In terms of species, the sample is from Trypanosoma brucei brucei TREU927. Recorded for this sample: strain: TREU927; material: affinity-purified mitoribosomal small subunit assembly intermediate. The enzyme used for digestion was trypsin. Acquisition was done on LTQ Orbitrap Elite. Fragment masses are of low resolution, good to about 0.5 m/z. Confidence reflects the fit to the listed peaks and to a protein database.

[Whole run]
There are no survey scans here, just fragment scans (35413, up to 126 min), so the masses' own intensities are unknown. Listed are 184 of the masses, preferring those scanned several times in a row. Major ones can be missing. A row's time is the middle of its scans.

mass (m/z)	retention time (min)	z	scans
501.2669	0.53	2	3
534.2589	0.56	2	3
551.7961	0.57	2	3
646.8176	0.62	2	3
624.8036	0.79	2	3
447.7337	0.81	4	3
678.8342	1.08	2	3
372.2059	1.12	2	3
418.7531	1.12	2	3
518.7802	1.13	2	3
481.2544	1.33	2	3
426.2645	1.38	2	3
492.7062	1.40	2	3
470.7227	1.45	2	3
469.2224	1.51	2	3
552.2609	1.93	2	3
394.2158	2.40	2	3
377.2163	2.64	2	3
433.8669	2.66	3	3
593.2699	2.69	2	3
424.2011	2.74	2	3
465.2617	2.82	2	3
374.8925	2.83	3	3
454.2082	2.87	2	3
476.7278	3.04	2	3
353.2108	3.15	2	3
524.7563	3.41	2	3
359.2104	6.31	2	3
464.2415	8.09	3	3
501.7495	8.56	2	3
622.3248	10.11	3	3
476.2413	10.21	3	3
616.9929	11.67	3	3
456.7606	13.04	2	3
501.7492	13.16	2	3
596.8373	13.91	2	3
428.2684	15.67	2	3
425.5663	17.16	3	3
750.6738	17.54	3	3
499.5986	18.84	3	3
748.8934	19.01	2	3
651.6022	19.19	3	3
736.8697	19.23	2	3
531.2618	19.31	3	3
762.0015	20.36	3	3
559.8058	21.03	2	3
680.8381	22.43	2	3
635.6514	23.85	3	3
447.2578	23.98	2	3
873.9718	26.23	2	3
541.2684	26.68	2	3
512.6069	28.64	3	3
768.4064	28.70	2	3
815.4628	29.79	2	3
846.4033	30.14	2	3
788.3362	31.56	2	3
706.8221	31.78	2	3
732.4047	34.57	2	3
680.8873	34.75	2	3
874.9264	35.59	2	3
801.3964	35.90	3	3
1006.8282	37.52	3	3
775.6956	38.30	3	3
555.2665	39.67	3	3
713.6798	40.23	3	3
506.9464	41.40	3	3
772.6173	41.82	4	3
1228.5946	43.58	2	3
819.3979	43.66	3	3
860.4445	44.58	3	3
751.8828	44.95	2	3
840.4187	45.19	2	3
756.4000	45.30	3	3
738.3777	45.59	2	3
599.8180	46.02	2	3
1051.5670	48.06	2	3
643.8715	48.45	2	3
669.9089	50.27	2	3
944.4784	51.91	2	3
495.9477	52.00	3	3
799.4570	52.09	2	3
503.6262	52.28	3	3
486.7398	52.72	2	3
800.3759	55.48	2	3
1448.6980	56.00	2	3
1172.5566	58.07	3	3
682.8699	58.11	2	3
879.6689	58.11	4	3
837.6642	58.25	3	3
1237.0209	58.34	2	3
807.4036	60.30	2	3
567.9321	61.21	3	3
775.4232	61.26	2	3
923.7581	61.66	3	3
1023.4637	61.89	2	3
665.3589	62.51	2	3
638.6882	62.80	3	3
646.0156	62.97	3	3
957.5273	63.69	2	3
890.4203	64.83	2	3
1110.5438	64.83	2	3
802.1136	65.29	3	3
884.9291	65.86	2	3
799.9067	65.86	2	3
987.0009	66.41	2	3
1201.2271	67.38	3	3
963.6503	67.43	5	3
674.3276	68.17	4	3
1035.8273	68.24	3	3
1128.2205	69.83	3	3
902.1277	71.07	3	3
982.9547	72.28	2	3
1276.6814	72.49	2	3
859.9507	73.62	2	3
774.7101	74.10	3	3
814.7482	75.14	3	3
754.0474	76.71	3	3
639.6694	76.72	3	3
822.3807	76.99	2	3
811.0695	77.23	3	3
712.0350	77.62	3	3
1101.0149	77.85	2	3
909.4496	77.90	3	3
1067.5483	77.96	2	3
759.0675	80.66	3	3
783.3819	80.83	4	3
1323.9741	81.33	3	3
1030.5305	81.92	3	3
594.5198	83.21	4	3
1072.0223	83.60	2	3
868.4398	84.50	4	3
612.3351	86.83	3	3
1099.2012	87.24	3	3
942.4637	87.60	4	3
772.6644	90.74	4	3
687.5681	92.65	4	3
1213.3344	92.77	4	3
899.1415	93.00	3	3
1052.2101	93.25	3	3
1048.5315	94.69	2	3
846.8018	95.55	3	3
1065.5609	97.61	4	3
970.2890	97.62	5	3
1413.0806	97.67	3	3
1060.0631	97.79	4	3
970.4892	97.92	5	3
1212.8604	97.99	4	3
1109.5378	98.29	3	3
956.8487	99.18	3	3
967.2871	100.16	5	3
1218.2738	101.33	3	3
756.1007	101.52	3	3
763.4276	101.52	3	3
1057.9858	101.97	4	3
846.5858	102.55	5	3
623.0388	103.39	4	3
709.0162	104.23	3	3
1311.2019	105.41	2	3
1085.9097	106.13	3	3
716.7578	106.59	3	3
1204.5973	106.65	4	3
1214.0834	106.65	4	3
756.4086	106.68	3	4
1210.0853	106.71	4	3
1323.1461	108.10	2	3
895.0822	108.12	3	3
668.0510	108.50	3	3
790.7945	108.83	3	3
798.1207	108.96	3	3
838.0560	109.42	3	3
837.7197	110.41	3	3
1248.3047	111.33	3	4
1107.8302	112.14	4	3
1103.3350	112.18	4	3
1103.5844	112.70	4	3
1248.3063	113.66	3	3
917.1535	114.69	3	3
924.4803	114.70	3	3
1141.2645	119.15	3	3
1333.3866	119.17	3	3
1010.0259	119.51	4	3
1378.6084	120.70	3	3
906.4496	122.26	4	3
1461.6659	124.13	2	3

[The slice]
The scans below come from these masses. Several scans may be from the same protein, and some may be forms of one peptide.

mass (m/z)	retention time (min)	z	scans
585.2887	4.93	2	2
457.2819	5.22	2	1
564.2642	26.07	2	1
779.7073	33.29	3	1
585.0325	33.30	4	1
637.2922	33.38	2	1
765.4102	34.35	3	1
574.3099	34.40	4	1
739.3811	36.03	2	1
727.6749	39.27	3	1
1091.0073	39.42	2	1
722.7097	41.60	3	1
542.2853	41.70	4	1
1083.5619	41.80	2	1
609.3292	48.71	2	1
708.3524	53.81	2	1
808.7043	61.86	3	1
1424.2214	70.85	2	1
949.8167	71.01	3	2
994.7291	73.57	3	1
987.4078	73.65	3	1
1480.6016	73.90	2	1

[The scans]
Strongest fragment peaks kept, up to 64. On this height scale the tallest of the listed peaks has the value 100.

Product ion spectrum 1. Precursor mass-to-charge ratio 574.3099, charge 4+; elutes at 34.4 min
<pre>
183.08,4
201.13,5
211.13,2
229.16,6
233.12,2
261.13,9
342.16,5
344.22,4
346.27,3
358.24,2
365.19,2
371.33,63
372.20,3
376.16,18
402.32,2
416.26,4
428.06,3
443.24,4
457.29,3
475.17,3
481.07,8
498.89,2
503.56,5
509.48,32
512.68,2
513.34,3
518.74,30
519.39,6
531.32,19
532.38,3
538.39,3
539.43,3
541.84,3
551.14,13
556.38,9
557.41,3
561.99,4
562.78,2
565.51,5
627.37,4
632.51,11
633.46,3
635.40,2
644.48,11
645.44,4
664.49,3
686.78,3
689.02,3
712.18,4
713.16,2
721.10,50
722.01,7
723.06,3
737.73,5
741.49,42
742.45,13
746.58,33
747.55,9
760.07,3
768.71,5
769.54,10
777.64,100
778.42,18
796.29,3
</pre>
Suggested sequence: KVHPSDLGDKSEFLPLDLQR
Match confidence: very high
Source protein: Uncharacterized protein (Tb09.211.0950, Q38E61)
Labelled peaks:
m/z 365.19: b3
m/z 371.33: y6^2
m/z 416.26: y3
m/z 481.07: b13^3
m/z 518.74: b14^3
m/z 531.32: y4
m/z 551.14: b15^3
m/z 644.48: y5
m/z 645.44: y5 iso1
m/z 721.10: b13^2
m/z 741.49: y6
m/z 742.45: y6 iso1
m/z 777.64: b14^2 or b7

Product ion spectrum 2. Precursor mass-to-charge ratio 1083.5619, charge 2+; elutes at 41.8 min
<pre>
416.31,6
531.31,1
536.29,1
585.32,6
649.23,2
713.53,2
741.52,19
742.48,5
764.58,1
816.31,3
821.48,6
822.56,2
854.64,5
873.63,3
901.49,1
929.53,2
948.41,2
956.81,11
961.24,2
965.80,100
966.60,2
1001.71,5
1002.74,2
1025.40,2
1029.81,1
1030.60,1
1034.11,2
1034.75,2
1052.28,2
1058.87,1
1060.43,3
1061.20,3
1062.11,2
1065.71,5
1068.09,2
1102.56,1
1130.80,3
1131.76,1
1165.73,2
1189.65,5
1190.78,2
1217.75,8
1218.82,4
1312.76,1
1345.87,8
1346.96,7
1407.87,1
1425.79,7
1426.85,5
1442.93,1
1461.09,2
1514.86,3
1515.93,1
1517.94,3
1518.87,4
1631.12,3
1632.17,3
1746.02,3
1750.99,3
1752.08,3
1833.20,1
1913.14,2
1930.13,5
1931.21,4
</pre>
Suggested sequence: VHPSDLGDKSEFLPLDLQR
Match confidence: very high
Source protein: Uncharacterized protein (Tb09.211.0950, Q38E61)
Labelled peaks:
m/z 416.31: y3
m/z 713.53: b13^2
m/z 741.52: y6
m/z 742.48: y6 iso1
m/z 821.48: b8
m/z 822.56: b8 iso1
m/z 854.64: y7
m/z 873.63: y15^2
m/z 956.81: y17-H2O^2
m/z 965.80: y17^2
m/z 1001.71: y8
m/z 1002.74: y8 iso1
m/z 1034.11: y18^2
m/z 1130.80: y9
m/z 1131.76: y9 iso1
m/z 1165.73: b11
m/z 1217.75: y10
m/z 1218.82: y10 iso1
m/z 1312.76: b12
m/z 1345.87: y11
m/z 1346.96: y11 iso1
m/z 1425.79: b13
m/z 1426.85: b13 iso1
m/z 1517.94: y13
m/z 1518.87: y13 iso1
m/z 1631.12: y14
m/z 1632.17: y14 iso1
m/z 1746.02: y15
m/z 1750.99: b16
m/z 1752.08: b16 iso1
m/z 1930.13: y17
m/z 1931.21: y17 iso1

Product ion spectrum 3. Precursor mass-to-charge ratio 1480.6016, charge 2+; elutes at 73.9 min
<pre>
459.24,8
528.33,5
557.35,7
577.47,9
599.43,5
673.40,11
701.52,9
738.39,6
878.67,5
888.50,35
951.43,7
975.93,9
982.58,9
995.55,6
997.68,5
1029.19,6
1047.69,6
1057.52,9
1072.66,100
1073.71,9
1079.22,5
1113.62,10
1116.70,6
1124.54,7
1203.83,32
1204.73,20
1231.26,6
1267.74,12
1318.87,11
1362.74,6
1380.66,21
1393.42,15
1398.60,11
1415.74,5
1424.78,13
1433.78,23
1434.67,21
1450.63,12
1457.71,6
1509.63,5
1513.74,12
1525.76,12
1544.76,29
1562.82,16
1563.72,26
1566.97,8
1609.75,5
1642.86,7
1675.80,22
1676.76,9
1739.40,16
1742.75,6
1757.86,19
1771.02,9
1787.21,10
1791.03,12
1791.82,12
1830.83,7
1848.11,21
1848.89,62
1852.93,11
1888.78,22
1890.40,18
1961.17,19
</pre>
Suggested sequence: EMDTSFC(+57.02)ELGDIEDDMPSPVDEC(+57.02)LR
Match confidence: very high
Source protein: Uncharacterized protein (Tb09.211.0950, Q38E61)
Labelled peaks:
m/z 459.24: b4-H2O
m/z 577.47: y4
m/z 888.50: y7
m/z 982.58: b8-H2O
m/z 1072.66: y9
m/z 1073.71: y9 iso1
m/z 1113.62: b9
m/z 1116.70: y19-H2O^2
m/z 1203.83: y10
m/z 1204.73: y10 iso1
m/z 1267.74: b11-H2O
m/z 1318.87: y11
m/z 1380.66: b12-H2O
m/z 1398.60: b12
m/z 1415.74: y12-H2O
m/z 1433.78: y12
m/z 1434.67: y12 iso1
m/z 1509.63: b13-H2O
m/z 1544.76: y13-H2O
m/z 1562.82: y13
m/z 1642.86: b14
m/z 1675.80: y14
m/z 1676.76: y14 iso1
m/z 1757.86: b15
m/z 1791.03: y15
m/z 1830.83: y16-NH3
m/z 1848.11: y16
m/z 1888.78: b16
m/z 1961.17: y17

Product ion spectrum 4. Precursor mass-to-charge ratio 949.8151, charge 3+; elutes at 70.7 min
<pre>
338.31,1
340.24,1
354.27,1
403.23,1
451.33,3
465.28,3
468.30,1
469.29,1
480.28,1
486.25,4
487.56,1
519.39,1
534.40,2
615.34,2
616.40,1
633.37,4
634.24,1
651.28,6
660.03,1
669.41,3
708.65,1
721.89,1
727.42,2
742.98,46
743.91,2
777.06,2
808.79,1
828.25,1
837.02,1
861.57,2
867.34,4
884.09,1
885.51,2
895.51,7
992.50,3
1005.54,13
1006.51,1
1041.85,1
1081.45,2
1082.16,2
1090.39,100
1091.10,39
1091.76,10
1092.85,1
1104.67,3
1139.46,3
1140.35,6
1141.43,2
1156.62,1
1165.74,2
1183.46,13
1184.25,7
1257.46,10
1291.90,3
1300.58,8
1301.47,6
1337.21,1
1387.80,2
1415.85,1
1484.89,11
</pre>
Suggested sequence: TFSFSVPVSELTHPQVTLESAAGTWR
Match confidence: very high
Source protein: Uncharacterized protein (Tb09.211.0950, Q38E61)
Labelled peaks:
m/z 465.28: b4-H2O
m/z 651.28: b6-H2O
m/z 669.41: b6
m/z 867.34: y24^3
m/z 992.50: y18^2
m/z 1090.39: y20^2
m/z 1091.76: y10
m/z 1092.85: y10 iso1
m/z 1139.46: y21^2
m/z 1183.46: y22^2
m/z 1300.58: y24^2 or y12-H2O

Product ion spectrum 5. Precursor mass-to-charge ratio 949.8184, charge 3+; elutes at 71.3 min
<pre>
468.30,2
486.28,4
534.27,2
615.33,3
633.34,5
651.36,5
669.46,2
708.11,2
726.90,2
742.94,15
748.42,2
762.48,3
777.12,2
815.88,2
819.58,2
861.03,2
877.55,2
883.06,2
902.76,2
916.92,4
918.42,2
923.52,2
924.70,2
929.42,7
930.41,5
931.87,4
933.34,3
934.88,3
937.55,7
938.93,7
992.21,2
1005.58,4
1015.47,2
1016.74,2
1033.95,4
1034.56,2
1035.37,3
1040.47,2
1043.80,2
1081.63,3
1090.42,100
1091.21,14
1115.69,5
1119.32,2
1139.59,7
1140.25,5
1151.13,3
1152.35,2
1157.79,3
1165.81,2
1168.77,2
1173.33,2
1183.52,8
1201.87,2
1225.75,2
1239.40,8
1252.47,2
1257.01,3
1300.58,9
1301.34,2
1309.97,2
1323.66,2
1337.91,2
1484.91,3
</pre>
Same precursor as scan 4. Recurring here: scan 4's b6, y18^2, y20^2, y21^2 and y22^2.
Suggested sequence: TFSFSVPVSELTHPQVTLESAAGTWR
Match confidence: very high
Source protein: Uncharacterized protein (Tb09.211.0950, Q38E61)
Labelled peaks:
m/z 651.36: b6-H2O
m/z 669.46: b6
m/z 777.12: y14^2
m/z 877.55: y8
m/z 929.42: b17^2
m/z 992.21: y18^2
m/z 1090.42: y20^2
m/z 1139.59: y21^2
m/z 1183.52: y22^2
m/z 1300.58: y12-H2O or y24^2

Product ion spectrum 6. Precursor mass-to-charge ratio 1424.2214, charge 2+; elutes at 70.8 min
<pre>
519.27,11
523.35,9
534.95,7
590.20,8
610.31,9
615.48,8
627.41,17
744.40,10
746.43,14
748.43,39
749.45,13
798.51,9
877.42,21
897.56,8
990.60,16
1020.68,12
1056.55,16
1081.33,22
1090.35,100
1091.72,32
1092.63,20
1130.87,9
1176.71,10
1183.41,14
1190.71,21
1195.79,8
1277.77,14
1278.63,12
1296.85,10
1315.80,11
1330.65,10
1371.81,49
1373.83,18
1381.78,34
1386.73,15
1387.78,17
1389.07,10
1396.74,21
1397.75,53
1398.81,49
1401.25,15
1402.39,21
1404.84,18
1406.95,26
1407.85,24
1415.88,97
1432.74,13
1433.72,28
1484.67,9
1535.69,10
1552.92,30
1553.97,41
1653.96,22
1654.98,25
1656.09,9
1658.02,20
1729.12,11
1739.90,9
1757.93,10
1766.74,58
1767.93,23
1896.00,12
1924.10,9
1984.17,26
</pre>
Same neutral mass as scan 4, at another charge and at about the same time. The peaks in common include that scan's y10, y20^2 and y22^2.
Suggested sequence: TFSFSVPVSELTHPQVTLESAAGTWR
Match confidence: very high
Source protein: Uncharacterized protein (Tb09.211.0950, Q38E61)
Labelled peaks:
m/z 519.27: y4
m/z 590.20: y5
m/z 748.43: y7
m/z 749.45: y7 iso1
m/z 877.42: y8
m/z 990.60: y9
m/z 1081.33: y20-H2O^2 or b10
m/z 1090.35: y20^2
m/z 1091.72: y10
m/z 1092.63: y10 iso1
m/z 1130.87: y21-H2O^2
m/z 1176.71: b11-H2O
m/z 1183.41: y22^2
m/z 1190.71: y11
m/z 1277.77: b12-H2O
m/z 1278.63: b12-H2O iso1
m/z 1373.83: y25^2
m/z 1404.84: a13
m/z 1415.88: y13
m/z 1432.74: b13
m/z 1552.92: y14
m/z 1653.96: y15
m/z 1654.98: y15 iso1
m/z 1658.02: b15
m/z 1739.90: b16-NH3
m/z 1766.74: y16
m/z 1767.93: y16 iso1
m/z 1896.00: y17

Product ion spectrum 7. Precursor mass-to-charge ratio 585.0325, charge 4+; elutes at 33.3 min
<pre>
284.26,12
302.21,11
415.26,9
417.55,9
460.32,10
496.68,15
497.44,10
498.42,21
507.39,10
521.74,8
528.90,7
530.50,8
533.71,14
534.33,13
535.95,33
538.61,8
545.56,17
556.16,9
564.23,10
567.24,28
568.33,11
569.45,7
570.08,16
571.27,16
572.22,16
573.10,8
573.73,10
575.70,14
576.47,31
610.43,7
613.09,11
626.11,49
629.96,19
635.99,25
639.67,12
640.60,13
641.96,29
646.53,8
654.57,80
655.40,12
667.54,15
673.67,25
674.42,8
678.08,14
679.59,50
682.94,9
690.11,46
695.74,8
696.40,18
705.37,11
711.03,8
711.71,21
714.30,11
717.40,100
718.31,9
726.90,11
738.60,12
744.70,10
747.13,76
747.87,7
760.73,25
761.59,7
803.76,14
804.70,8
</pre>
Suggested sequence: STILSTELNAGPDYEHYDRR
Match confidence: high
Source protein: Uncharacterized protein (Tb09.211.0950, Q38E61)
Labelled peaks:
m/z 302.21: b3
m/z 415.26: b4
m/z 626.11: y9^2
m/z 654.57: y10^2
m/z 679.59: y17^3
m/z 690.11: y11^2
m/z 717.40: y18^3
m/z 747.13: y12^2

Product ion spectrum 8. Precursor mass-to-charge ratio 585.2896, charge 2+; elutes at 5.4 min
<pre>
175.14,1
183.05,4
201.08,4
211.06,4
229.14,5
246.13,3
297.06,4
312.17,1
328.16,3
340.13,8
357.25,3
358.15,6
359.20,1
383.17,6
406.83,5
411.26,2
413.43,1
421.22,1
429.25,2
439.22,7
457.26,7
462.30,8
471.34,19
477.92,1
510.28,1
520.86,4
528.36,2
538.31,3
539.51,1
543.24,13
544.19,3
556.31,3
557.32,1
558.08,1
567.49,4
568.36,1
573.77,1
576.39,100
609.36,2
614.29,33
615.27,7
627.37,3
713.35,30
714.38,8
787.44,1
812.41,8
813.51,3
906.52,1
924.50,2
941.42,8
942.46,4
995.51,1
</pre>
Suggested sequence: EVEVVAC(+57.02)HAR
Match confidence: very high
Source protein: Uncharacterized protein (Tb09.211.0950, Q38E61)
Labelled peaks:
m/z 175.14: y1
m/z 201.08: a2
m/z 211.06: b2-H2O
m/z 246.13: y2
m/z 340.13: b3-H2O
m/z 357.25: y6^2
m/z 358.15: b3
m/z 359.20: b3 iso1
m/z 383.17: y3
m/z 406.83: y7^2
m/z 439.22: b4-H2O
m/z 457.26: b4
m/z 462.30: y8-H2O^2
m/z 471.34: y8^2
m/z 520.86: y9^2
m/z 538.31: b5-H2O
m/z 543.24: y4
m/z 544.19: y4 iso1
m/z 556.31: b5
m/z 557.32: b5 iso1
m/z 576.39: precursor-H2O^2
m/z 614.29: y5
m/z 615.27: y5 iso1
m/z 627.37: b6
m/z 713.35: y6
m/z 714.38: y6 iso1
m/z 812.41: y7
m/z 813.51: y7 iso1
m/z 941.42: y8
m/z 942.46: y8 iso1

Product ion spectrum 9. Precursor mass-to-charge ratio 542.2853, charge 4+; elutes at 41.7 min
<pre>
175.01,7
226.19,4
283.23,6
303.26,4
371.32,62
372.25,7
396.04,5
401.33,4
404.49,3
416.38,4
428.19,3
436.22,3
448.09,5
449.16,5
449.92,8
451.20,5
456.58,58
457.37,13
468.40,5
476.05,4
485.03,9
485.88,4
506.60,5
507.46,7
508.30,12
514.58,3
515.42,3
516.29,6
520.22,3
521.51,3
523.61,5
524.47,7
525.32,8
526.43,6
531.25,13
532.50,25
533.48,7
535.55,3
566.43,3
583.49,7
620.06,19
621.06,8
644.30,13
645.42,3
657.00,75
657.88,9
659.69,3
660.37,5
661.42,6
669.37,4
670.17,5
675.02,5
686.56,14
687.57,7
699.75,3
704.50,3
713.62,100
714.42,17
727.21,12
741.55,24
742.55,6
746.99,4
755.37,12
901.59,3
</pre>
Same neutral mass as scan 2, in a different charge state and at about the same time. Recurring here: that scan's b13^2, y3 and y6.
Suggested sequence: VHPSDLGDKSEFLPLDLQR
Match confidence: very high
Source protein: Uncharacterized protein (Tb09.211.0950, Q38E61)
Labelled peaks:
m/z 175.01: y1
m/z 303.26: y2
m/z 371.32: y6^2
m/z 416.38: y3
m/z 508.30: a5 or b14^3
m/z 531.25: y4
m/z 644.30: y5
m/z 645.42: y5 iso1
m/z 657.00: b12^2
m/z 713.62: b13^2
m/z 741.55: y6
m/z 742.55: y6 iso1

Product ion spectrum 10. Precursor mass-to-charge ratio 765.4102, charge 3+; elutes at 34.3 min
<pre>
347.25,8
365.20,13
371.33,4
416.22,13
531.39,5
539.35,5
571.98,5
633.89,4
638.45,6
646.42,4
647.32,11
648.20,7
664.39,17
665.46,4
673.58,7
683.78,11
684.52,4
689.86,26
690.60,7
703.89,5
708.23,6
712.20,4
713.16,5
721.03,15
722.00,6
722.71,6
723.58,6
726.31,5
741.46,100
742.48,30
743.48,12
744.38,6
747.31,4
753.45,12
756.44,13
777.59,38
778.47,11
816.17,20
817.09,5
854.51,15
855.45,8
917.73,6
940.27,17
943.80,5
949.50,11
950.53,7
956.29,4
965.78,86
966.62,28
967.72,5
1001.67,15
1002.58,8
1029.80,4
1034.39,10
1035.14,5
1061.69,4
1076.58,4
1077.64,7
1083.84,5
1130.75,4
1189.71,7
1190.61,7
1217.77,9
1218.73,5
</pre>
Same neutral mass as scan 1, at another charge and at about the same time. Shared peaks include scan 1's b3, b13^2, y3 and y6.
Suggested sequence: KVHPSDLGDKSEFLPLDLQR
Match confidence: very high
Source protein: Uncharacterized protein (Tb09.211.0950, Q38E61)
Labelled peaks:
m/z 347.25: b3-H2O
m/z 365.20: b3
m/z 416.22: y3
m/z 539.35: b10^2
m/z 646.42: b6-H2O
m/z 647.32: b12^2 or b6-NH3
m/z 664.39: b6
m/z 665.46: b6 iso1
m/z 673.58: y11^2
m/z 689.86: y18^3
m/z 721.03: b13^2
m/z 741.46: y6
m/z 742.48: y6 iso1
m/z 777.59: b14^2 or b7
m/z 816.17: y14^2
m/z 854.51: y7
m/z 855.45: y7 iso1
m/z 940.27: b17^2
m/z 949.50: b9
m/z 950.53: b9 iso1
m/z 965.78: y17^2
m/z 1001.67: y8
m/z 1002.58: y8 iso1
m/z 1034.39: y18^2
m/z 1077.64: b10
m/z 1083.84: y19^2
m/z 1130.75: y9
m/z 1217.77: y10
m/z 1218.73: y10 iso1

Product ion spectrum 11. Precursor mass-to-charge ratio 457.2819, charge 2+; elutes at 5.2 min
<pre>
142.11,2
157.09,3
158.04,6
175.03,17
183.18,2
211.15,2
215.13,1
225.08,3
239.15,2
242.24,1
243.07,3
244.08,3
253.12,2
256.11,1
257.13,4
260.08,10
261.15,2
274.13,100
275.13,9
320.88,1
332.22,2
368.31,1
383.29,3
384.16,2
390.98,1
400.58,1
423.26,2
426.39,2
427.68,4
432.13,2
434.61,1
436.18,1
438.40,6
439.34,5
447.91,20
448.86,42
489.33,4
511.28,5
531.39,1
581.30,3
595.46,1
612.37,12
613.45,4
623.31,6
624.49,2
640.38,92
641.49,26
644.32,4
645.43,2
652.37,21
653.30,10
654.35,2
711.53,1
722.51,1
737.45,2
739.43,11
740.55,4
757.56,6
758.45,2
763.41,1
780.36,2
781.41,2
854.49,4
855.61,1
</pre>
Suggested sequence: RLIQEVR
Match confidence: very high
Source protein: Uncharacterized protein (Tb09.211.0950, Q38E61)
Labelled peaks:
m/z 157.09: y1-H2O
m/z 158.04: y1-NH3
m/z 175.03: y1
m/z 274.13: y2
m/z 383.29: b3
m/z 511.28: b4
m/z 612.37: a5
m/z 623.31: b5-NH3
m/z 624.49: b5-NH3 iso1
m/z 640.38: b5
m/z 641.49: b5 iso1
m/z 644.32: y5
m/z 645.43: y5 iso1
m/z 739.43: b6
m/z 740.55: b6 iso1
m/z 757.56: y6
m/z 758.45: y6 iso1

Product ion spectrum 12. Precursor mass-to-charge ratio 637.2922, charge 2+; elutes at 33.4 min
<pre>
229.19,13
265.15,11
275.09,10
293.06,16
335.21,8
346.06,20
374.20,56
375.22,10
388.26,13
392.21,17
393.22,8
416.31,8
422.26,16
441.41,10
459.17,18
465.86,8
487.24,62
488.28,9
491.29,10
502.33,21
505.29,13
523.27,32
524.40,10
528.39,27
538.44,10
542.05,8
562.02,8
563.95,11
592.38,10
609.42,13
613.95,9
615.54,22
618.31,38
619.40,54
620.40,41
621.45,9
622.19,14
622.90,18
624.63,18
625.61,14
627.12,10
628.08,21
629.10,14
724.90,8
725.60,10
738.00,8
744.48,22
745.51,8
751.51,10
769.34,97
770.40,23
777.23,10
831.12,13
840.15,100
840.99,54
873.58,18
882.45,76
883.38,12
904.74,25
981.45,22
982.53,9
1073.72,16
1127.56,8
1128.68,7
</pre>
Suggested sequence: EYVLMDTSGMK
Match confidence: very high
Source protein: Uncharacterized protein (Tb09.211.0950, Q38E61)
Labelled peaks:
m/z 265.15: a2
m/z 275.09: b2-H2O
m/z 293.06: b2
m/z 335.21: y3
m/z 374.20: b3-H2O
m/z 375.22: b3-H2O iso1
m/z 392.21: b3
m/z 422.26: y4
m/z 487.24: b4-H2O
m/z 488.28: b4-H2O iso1
m/z 491.29: y9^2
m/z 505.29: b4
m/z 523.27: y5
m/z 524.40: y5 iso1
m/z 618.31: b5-H2O
m/z 769.34: y7
m/z 770.40: y7 iso1
m/z 882.45: y8
m/z 883.38: y8 iso1
m/z 981.45: y9
m/z 982.53: y9 iso1
m/z 1127.56: b10 or y10-NH3

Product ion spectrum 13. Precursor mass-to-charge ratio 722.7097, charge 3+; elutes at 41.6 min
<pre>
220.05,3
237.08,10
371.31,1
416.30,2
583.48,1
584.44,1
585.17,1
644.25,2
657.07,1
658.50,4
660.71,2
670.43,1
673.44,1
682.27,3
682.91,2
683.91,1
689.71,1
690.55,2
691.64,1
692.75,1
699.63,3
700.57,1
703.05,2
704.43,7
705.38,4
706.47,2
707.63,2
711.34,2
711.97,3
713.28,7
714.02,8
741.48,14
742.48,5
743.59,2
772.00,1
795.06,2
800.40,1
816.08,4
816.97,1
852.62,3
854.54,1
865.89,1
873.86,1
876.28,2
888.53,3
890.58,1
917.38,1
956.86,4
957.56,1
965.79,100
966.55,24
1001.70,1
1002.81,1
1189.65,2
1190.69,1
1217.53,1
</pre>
Same neutral mass as scan 2, in a different charge state and at about the same time. Shared peaks include scan 2's b13^2, y6 and y17^2.
Suggested sequence: VHPSDLGDKSEFLPLDLQR
Match confidence: very high
Source protein: Uncharacterized protein (Tb09.211.0950, Q38E61)
Labelled peaks:
m/z 237.08: b2
m/z 704.43: b13-H2O^2
m/z 713.28: b13^2
m/z 741.48: y6
m/z 742.48: y6 iso1
m/z 816.08: y14^2
m/z 965.79: y17^2

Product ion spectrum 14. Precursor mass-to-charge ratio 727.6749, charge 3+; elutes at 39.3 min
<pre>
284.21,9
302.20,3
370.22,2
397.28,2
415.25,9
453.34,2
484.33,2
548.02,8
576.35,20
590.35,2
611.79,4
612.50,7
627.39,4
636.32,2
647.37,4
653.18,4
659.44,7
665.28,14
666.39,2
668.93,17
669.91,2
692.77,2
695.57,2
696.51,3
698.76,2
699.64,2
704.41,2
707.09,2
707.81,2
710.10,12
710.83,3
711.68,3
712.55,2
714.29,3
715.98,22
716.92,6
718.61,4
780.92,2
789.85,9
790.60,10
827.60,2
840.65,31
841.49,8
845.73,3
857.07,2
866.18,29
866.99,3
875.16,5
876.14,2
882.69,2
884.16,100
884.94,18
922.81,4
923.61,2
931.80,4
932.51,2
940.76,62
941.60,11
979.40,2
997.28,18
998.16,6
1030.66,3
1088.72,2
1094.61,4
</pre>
Compared with scan 7, the neutral mass is about 156.10 Da lighter. The peaks in common include that scan's b3 and b4. Shifted by that mass, divided by the ion's charge: scan 7's y10^2 to 576.35 (y9^2 here), y11^2 to 611.79 (y10^2 here), y12^2 to 668.93 (y11^2 here), y18^3 to 665.28 (y17^3 here).
Suggested sequence: STILSTELNAGPDYEHYDR
Match confidence: very high
Source protein: Uncharacterized protein (Tb09.211.0950, Q38E61)
Labelled peaks:
m/z 284.21: b3-H2O
m/z 302.20: b3
m/z 415.25: b4
m/z 576.35: y9^2
m/z 590.35: y4
m/z 611.79: y10^2
m/z 665.28: y17^3
m/z 668.93: y11^2
m/z 714.29: b7-H2O
m/z 789.85: y13^2
m/z 840.65: y14^2
m/z 884.16: y15^2
m/z 940.76: y16^2
m/z 979.40: y7-H2O
m/z 997.28: y7 or y17^2
m/z 1030.66: b10
m/z 1094.61: y8

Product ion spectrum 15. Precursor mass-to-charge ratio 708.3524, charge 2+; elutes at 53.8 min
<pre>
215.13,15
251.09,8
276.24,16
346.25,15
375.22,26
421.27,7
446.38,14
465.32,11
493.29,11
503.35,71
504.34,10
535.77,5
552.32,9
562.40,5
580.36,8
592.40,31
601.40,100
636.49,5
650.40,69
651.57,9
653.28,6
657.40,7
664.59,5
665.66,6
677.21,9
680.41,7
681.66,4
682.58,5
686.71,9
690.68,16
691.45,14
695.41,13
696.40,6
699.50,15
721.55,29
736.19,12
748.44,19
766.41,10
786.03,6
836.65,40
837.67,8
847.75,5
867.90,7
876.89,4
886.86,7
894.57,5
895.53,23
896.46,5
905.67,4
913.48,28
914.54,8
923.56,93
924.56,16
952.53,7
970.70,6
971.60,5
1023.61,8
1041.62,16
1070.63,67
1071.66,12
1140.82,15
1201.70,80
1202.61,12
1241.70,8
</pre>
Suggested sequence: TIMFSDAFGAVTR
Match confidence: very high
Source protein: Uncharacterized protein (Tb09.211.0950, Q38E61)
Labelled peaks:
m/z 215.13: b2
m/z 276.24: y2
m/z 346.25: b3
m/z 375.22: y3
m/z 446.38: y4
m/z 465.32: a4
m/z 493.29: b4
m/z 503.35: y5
m/z 504.34: y5 iso1
m/z 535.77: y10^2
m/z 552.32: a5
m/z 562.40: b5-H2O
m/z 580.36: b5
m/z 592.40: y11-H2O^2
m/z 601.40: y11^2
m/z 650.40: y6
m/z 651.57: y6 iso1
m/z 695.41: b6
m/z 696.40: b6 iso1
m/z 699.50: precursor-H2O^2
m/z 721.55: y7
m/z 748.44: b7-H2O
m/z 766.41: b7
m/z 836.65: y8
m/z 837.67: y8 iso1
m/z 895.53: b8-H2O
m/z 896.46: b8-H2O iso1
m/z 905.67: y9-H2O
m/z 913.48: b8
m/z 914.54: b8 iso1
m/z 923.56: y9
m/z 924.56: y9 iso1
m/z 952.53: b9-H2O
m/z 970.70: b9
m/z 971.60: b9 iso1
m/z 1023.61: b10-H2O
m/z 1041.62: b10
m/z 1070.63: y10
m/z 1071.66: y10 iso1
m/z 1201.70: y11
m/z 1202.61: y11 iso1
m/z 1241.70: b12

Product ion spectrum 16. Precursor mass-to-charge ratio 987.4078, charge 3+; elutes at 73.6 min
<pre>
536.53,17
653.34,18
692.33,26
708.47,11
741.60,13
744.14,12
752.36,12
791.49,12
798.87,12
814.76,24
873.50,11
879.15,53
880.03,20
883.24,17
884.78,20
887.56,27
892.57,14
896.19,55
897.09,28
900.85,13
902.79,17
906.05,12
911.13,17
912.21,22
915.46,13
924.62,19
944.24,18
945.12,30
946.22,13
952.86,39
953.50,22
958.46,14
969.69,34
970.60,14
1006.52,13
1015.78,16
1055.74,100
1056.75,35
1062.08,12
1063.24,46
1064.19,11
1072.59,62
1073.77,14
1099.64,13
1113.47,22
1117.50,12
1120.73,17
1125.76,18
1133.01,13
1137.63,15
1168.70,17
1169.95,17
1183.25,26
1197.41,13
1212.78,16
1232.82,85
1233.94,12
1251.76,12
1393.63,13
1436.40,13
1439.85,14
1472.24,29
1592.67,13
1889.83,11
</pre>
Suggested sequence: EMDTSFC(+57.02)ELGDIEDDMPSPVDEC(+57.02)LR
Match confidence: high
Source protein: Uncharacterized protein (Tb09.211.0950, Q38E61)
Labelled peaks:
m/z 692.33: y5
m/z 708.47: y12-H2O^2
m/z 791.49: y6
m/z 879.15: b15^2
m/z 896.19: y15^2
m/z 924.62: y16^2
m/z 945.12: b16^2
m/z 958.46: y8-NH3
m/z 1072.59: y9
m/z 1073.77: y9 iso1
m/z 1113.47: b9
m/z 1125.76: y19^2
m/z 1393.63: b24^2

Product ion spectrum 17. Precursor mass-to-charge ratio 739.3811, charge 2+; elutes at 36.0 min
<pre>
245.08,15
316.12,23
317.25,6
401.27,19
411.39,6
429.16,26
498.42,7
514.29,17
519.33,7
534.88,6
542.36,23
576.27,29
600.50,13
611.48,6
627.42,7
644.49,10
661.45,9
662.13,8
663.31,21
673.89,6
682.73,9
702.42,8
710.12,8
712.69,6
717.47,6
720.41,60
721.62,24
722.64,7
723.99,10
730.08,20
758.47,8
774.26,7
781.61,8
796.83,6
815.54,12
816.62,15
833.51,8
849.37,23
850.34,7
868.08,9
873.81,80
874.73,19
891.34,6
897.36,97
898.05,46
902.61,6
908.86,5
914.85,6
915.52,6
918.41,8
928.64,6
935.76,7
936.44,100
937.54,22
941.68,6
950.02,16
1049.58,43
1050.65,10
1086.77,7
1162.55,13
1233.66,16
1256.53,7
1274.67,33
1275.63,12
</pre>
Suggested sequence: IMALISEGSGSDIGK
Match confidence: very high
Source protein: Uncharacterized protein (Tb09.211.0950, Q38E61)
Labelled peaks:
m/z 245.08: b2
m/z 316.12: b3
m/z 401.27: a4
m/z 429.16: b4
m/z 514.29: a5
m/z 519.33: y5
m/z 542.36: b5
m/z 576.27: y6
m/z 611.48: b6-H2O
m/z 663.31: y7
m/z 673.89: y14-H2O^2
m/z 682.73: y14^2
m/z 702.42: y8-H2O
m/z 720.41: y8
m/z 758.47: b7
m/z 815.54: b8
m/z 849.37: y9
m/z 850.34: y9 iso1
m/z 918.41: y10-H2O
m/z 936.44: y10
m/z 937.54: y10 iso1
m/z 1049.58: y11
m/z 1050.65: y11 iso1
m/z 1162.55: y12
m/z 1233.66: y13
m/z 1256.53: b13-H2O
m/z 1274.67: b13
m/z 1275.63: b13 iso1

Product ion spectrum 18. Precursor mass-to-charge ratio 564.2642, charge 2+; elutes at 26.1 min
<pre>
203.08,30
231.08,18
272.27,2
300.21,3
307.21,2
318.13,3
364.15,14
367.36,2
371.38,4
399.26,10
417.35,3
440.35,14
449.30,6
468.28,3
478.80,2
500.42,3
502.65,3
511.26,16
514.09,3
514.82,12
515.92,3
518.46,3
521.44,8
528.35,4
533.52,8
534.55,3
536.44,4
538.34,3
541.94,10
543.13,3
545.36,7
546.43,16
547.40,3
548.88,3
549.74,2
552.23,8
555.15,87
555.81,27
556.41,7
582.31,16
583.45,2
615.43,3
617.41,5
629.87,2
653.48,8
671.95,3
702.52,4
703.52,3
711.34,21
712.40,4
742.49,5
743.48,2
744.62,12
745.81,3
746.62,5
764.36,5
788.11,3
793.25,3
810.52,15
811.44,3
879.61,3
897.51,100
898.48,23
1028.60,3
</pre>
Suggested sequence: VMSVEAFGC(+57.02)K
Match confidence: very high
Source protein: Uncharacterized protein (Tb09.211.0950, Q38E61)
Labelled peaks:
m/z 203.08: a2
m/z 231.08: b2
m/z 300.21: b3-H2O
m/z 307.21: y2
m/z 318.13: b3
m/z 364.15: y3
m/z 399.26: b4-H2O
m/z 417.35: b4
m/z 440.35: y8-H2O^2
m/z 511.26: y4
m/z 514.82: y9^2
m/z 528.35: b5-H2O
m/z 546.43: b5
m/z 547.40: b5 iso1
m/z 555.15: precursor-H2O^2
m/z 582.31: y5
m/z 583.45: y5 iso1
m/z 617.41: b6
m/z 711.34: y6
m/z 712.40: y6 iso1
m/z 764.36: b7
m/z 810.52: y7
m/z 811.44: y7 iso1
m/z 897.51: y8
m/z 898.48: y8 iso1
m/z 1028.60: y9

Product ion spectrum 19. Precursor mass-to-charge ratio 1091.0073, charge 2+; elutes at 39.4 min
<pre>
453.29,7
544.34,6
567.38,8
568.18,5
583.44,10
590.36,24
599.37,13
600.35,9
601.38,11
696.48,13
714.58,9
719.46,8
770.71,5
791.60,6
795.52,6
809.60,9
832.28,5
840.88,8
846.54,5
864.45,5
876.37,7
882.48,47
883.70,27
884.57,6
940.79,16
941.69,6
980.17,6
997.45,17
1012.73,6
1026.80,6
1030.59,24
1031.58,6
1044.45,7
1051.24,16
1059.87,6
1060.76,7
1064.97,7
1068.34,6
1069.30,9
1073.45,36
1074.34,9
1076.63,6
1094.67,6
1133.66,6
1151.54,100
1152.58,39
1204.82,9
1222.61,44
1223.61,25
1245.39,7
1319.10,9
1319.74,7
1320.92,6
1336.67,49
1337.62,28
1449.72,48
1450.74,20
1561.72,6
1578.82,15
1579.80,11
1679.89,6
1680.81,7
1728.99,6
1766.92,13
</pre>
Same neutral mass as scan 14, in a different charge state and at about the same time. Recurring here: that scan's b10, y4, y8 and y16^2.
Suggested sequence: STILSTELNAGPDYEHYDR
Match confidence: very high
Source protein: Uncharacterized protein (Tb09.211.0950, Q38E61)
Labelled peaks:
m/z 453.29: y3
m/z 567.38: y9-H2O^2
m/z 590.36: y4
m/z 714.58: b7-H2O
m/z 719.46: y5
m/z 864.45: y6-H2O
m/z 882.48: y6
m/z 940.79: y16^2
m/z 997.45: y7
m/z 1012.73: b10-H2O
m/z 1030.59: b10
m/z 1031.58: b10 iso1
m/z 1076.63: y8-H2O
m/z 1094.67: y8
m/z 1133.66: y9-H2O
m/z 1151.54: y9
m/z 1152.58: y9 iso1
m/z 1222.61: y10
m/z 1223.61: y10 iso1
m/z 1319.74: y11-NH3
m/z 1320.92: y11-NH3 iso1
m/z 1336.67: y11
m/z 1337.62: y11 iso1
m/z 1449.72: y12
m/z 1450.74: y12 iso1
m/z 1561.72: y13-NH3
m/z 1578.82: y13
m/z 1579.80: y13 iso1
m/z 1679.89: y14
m/z 1680.81: y14 iso1
m/z 1728.99: b16
m/z 1766.92: y15

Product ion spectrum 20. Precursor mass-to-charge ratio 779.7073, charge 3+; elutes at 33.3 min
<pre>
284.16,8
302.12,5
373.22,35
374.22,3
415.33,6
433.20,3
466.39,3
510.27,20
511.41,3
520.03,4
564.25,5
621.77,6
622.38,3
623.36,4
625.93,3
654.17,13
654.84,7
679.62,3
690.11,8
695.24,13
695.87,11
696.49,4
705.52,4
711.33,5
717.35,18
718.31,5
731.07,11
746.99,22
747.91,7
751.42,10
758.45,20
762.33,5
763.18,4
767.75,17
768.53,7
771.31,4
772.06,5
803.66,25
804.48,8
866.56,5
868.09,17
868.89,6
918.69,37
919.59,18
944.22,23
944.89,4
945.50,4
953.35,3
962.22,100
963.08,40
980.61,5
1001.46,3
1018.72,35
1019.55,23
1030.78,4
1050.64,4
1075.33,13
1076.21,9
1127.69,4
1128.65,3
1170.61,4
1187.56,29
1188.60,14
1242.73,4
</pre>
Same neutral mass as scan 7, in a different charge state and at about the same time. Shared peaks include scan 7's b3, b4, y9^2, y10^2, y11^2, y12^2 and y18^3.
Suggested sequence: STILSTELNAGPDYEHYDRR
Match confidence: very high
Source protein: Uncharacterized protein (Tb09.211.0950, Q38E61)
Labelled peaks:
m/z 284.16: b3-H2O
m/z 302.12: b3
m/z 415.33: b4
m/z 625.93: y9^2
m/z 654.17: y10^2
m/z 690.11: y11^2
m/z 717.35: y18^3
m/z 746.99: y12^2
m/z 803.66: y13^2
m/z 868.09: y14^2
m/z 918.69: y15^2
m/z 962.22: y16^2
m/z 1018.72: y17^2
m/z 1075.33: y18^2

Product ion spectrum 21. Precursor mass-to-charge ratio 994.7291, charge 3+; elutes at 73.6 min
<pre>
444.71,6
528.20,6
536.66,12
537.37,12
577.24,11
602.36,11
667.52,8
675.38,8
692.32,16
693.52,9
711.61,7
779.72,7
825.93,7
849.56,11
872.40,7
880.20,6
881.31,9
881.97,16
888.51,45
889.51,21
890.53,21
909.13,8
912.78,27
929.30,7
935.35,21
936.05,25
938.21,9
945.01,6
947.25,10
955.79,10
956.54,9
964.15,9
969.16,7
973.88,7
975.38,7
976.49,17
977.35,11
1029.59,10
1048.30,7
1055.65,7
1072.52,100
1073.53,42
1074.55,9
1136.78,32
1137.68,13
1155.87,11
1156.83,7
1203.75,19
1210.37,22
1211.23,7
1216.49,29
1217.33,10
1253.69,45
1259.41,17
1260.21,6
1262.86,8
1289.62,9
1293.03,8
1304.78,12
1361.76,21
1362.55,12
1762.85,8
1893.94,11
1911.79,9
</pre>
Suggested sequence: EMDTSFC(+57.02)ELGDIEDDMPSPVDEC(+57.02)LR with a sodium ion in place of a proton (+21.982 Da) (unlocalised)
Match confidence: low
Source protein: Uncharacterized protein (Tb09.211.0950, Q38E61), if the peptide is right
Labelled peaks:
m/z 444.71: y7^2
m/z 577.24: y4
m/z 602.36: y10^2
m/z 675.38: y5-NH3
m/z 692.32: y5
m/z 881.31: b15-H2O^2
m/z 888.51: y7
m/z 889.51: y7 iso1
m/z 935.35: y16^2
m/z 955.79: b16^2
m/z 975.38: y8
m/z 1072.52: y9
m/z 1073.53: y9 iso1
m/z 1136.78: y19^2
m/z 1203.75: b21^2 or y10
m/z 1210.37: y20^2
m/z 1253.69: y21^2
m/z 1361.76: y23^2

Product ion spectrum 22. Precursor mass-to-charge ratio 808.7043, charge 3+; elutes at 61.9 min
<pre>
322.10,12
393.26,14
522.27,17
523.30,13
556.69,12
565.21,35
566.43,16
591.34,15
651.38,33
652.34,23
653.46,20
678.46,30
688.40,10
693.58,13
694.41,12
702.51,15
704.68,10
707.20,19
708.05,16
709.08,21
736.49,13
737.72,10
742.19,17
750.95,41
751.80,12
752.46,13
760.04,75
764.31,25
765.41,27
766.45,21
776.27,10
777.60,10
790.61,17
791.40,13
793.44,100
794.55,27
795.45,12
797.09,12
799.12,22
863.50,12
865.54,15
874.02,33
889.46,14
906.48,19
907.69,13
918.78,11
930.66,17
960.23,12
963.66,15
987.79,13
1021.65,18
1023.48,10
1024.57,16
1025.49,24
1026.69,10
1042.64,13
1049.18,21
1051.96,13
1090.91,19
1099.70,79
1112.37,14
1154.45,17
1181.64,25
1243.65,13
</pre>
Suggested sequence: ILTFDHVGNDMC(+57.02)DIDLNEFR
Match confidence: very high
Source protein: Uncharacterized protein (Tb07.27E10.330, Q57ZH8)
Labelled peaks:
m/z 322.10: y2
m/z 565.21: y4
m/z 678.46: y5
m/z 702.51: b12^2
m/z 750.95: b13-H2O^2
m/z 760.04: b13^2
m/z 793.44: y6
m/z 794.55: y6 iso1
m/z 874.02: b15^2
m/z 906.48: y7
m/z 930.66: b16^2
m/z 987.79: b17^2
m/z 1021.65: y8
m/z 1049.18: y17^2
m/z 1051.96: b18^2
m/z 1099.70: y18^2
m/z 1181.64: y9
m/z 1243.65: b11

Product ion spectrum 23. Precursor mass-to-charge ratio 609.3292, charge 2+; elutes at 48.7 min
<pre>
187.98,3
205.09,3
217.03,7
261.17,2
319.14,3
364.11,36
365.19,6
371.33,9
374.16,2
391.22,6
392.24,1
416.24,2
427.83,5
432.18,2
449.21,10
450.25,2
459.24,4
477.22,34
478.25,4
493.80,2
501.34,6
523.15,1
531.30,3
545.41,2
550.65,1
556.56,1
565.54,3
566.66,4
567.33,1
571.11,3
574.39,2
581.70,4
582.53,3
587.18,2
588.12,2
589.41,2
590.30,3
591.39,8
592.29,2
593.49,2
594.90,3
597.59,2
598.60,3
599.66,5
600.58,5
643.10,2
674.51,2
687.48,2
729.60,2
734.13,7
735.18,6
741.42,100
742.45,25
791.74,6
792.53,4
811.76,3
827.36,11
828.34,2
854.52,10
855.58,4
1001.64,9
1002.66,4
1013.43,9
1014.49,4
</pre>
Relative to scan 2, this peptide measures about 948.47 Da lighter. Shared peaks include that scan's y3, y6, y7 and y8. Moved by the same mass: that scan's b11 to 217.03 (b2 here), b12 to 364.11 (b3 here), b13 to 477.22 (b4 here).
Suggested sequence: SEFLPLDLQR
Match confidence: very high
Source protein: Uncharacterized protein (Tb09.211.0950, Q38E61)
Labelled peaks:
m/z 217.03: b2
m/z 364.11: b3
m/z 365.19: b3 iso1
m/z 371.33: y6^2
m/z 416.24: y3
m/z 427.83: y7^2
m/z 449.21: a4
m/z 459.24: b4-H2O
m/z 477.22: b4
m/z 478.25: b4 iso1
m/z 501.34: y8^2
m/z 531.30: y4
m/z 574.39: b5
m/z 687.48: b6
m/z 741.42: y6
m/z 742.45: y6 iso1
m/z 854.52: y7
m/z 855.58: y7 iso1
m/z 1001.64: y8
m/z 1002.66: y8 iso1

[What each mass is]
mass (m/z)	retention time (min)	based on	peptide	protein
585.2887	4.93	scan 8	EVEVVAC(+57.02)HAR	Uncharacterized protein (Q38E61)
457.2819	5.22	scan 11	RLIQEVR	Uncharacterized protein (Q38E61)
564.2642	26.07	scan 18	VMSVEAFGC(+57.02)K	Uncharacterized protein (Q38E61)
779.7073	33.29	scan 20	STILSTELNAGPDYEHYDRR	Uncharacterized protein (Q38E61)
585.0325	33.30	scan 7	STILSTELNAGPDYEHYDRR	Uncharacterized protein (Q38E61)
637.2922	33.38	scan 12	EYVLMDTSGMK	Uncharacterized protein (Q38E61)
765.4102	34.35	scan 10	KVHPSDLGDKSEFLPLDLQR	Uncharacterized protein (Q38E61)
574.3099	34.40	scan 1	KVHPSDLGDKSEFLPLDLQR	Uncharacterized protein (Q38E61)
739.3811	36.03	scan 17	IMALISEGSGSDIGK	Uncharacterized protein (Q38E61)
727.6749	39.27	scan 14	STILSTELNAGPDYEHYDR	Uncharacterized protein (Q38E61)
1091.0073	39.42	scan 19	STILSTELNAGPDYEHYDR	Uncharacterized protein (Q38E61)
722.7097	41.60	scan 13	VHPSDLGDKSEFLPLDLQR	Uncharacterized protein (Q38E61)
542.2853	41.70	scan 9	VHPSDLGDKSEFLPLDLQR	Uncharacterized protein (Q38E61)
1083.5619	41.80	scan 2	VHPSDLGDKSEFLPLDLQR	Uncharacterized protein (Q38E61)
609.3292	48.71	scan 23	SEFLPLDLQR	Uncharacterized protein (Q38E61)
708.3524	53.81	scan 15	TIMFSDAFGAVTR	Uncharacterized protein (Q38E61)
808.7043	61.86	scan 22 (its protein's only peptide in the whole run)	ILTFDHVGNDMC(+57.02)DIDLNEFR	Tb07.27E10.330 (rests on one peptide)
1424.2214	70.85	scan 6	TFSFSVPVSELTHPQVTLESAAGTWR	Uncharacterized protein (Q38E61)
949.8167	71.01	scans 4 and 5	TFSFSVPVSELTHPQVTLESAAGTWR	Uncharacterized protein (Q38E61)
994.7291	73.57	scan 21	EMDTSFC(+57.02)ELGDIEDDMPSPVDEC(+57.02)LR, carrying a sodium ion in place of a proton (+21.982 Da) at an undetermined site (only a guess)	Uncharacterized protein (Q38E61), if the peptide is right
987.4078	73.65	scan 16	EMDTSFC(+57.02)ELGDIEDDMPSPVDEC(+57.02)LR	Uncharacterized protein (Q38E61)
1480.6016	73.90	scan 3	EMDTSFC(+57.02)ELGDIEDDMPSPVDEC(+57.02)LR	Uncharacterized protein (Q38E61)

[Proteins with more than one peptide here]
- Scans 1, 2, 3, 4, 5, 6, 7, 8, 9, 10, 11, 12, 13, 14, 15, 16, 17, 18, 19, 20 and 23: 13 peptides of Uncharacterized protein (Tb09.211.0950, Q38E61). These scans cover residues 67-117, 125-131, 140-170, 238-267, 334-361 and 371-380 of its 966 residues. Scan 21 may belong here too.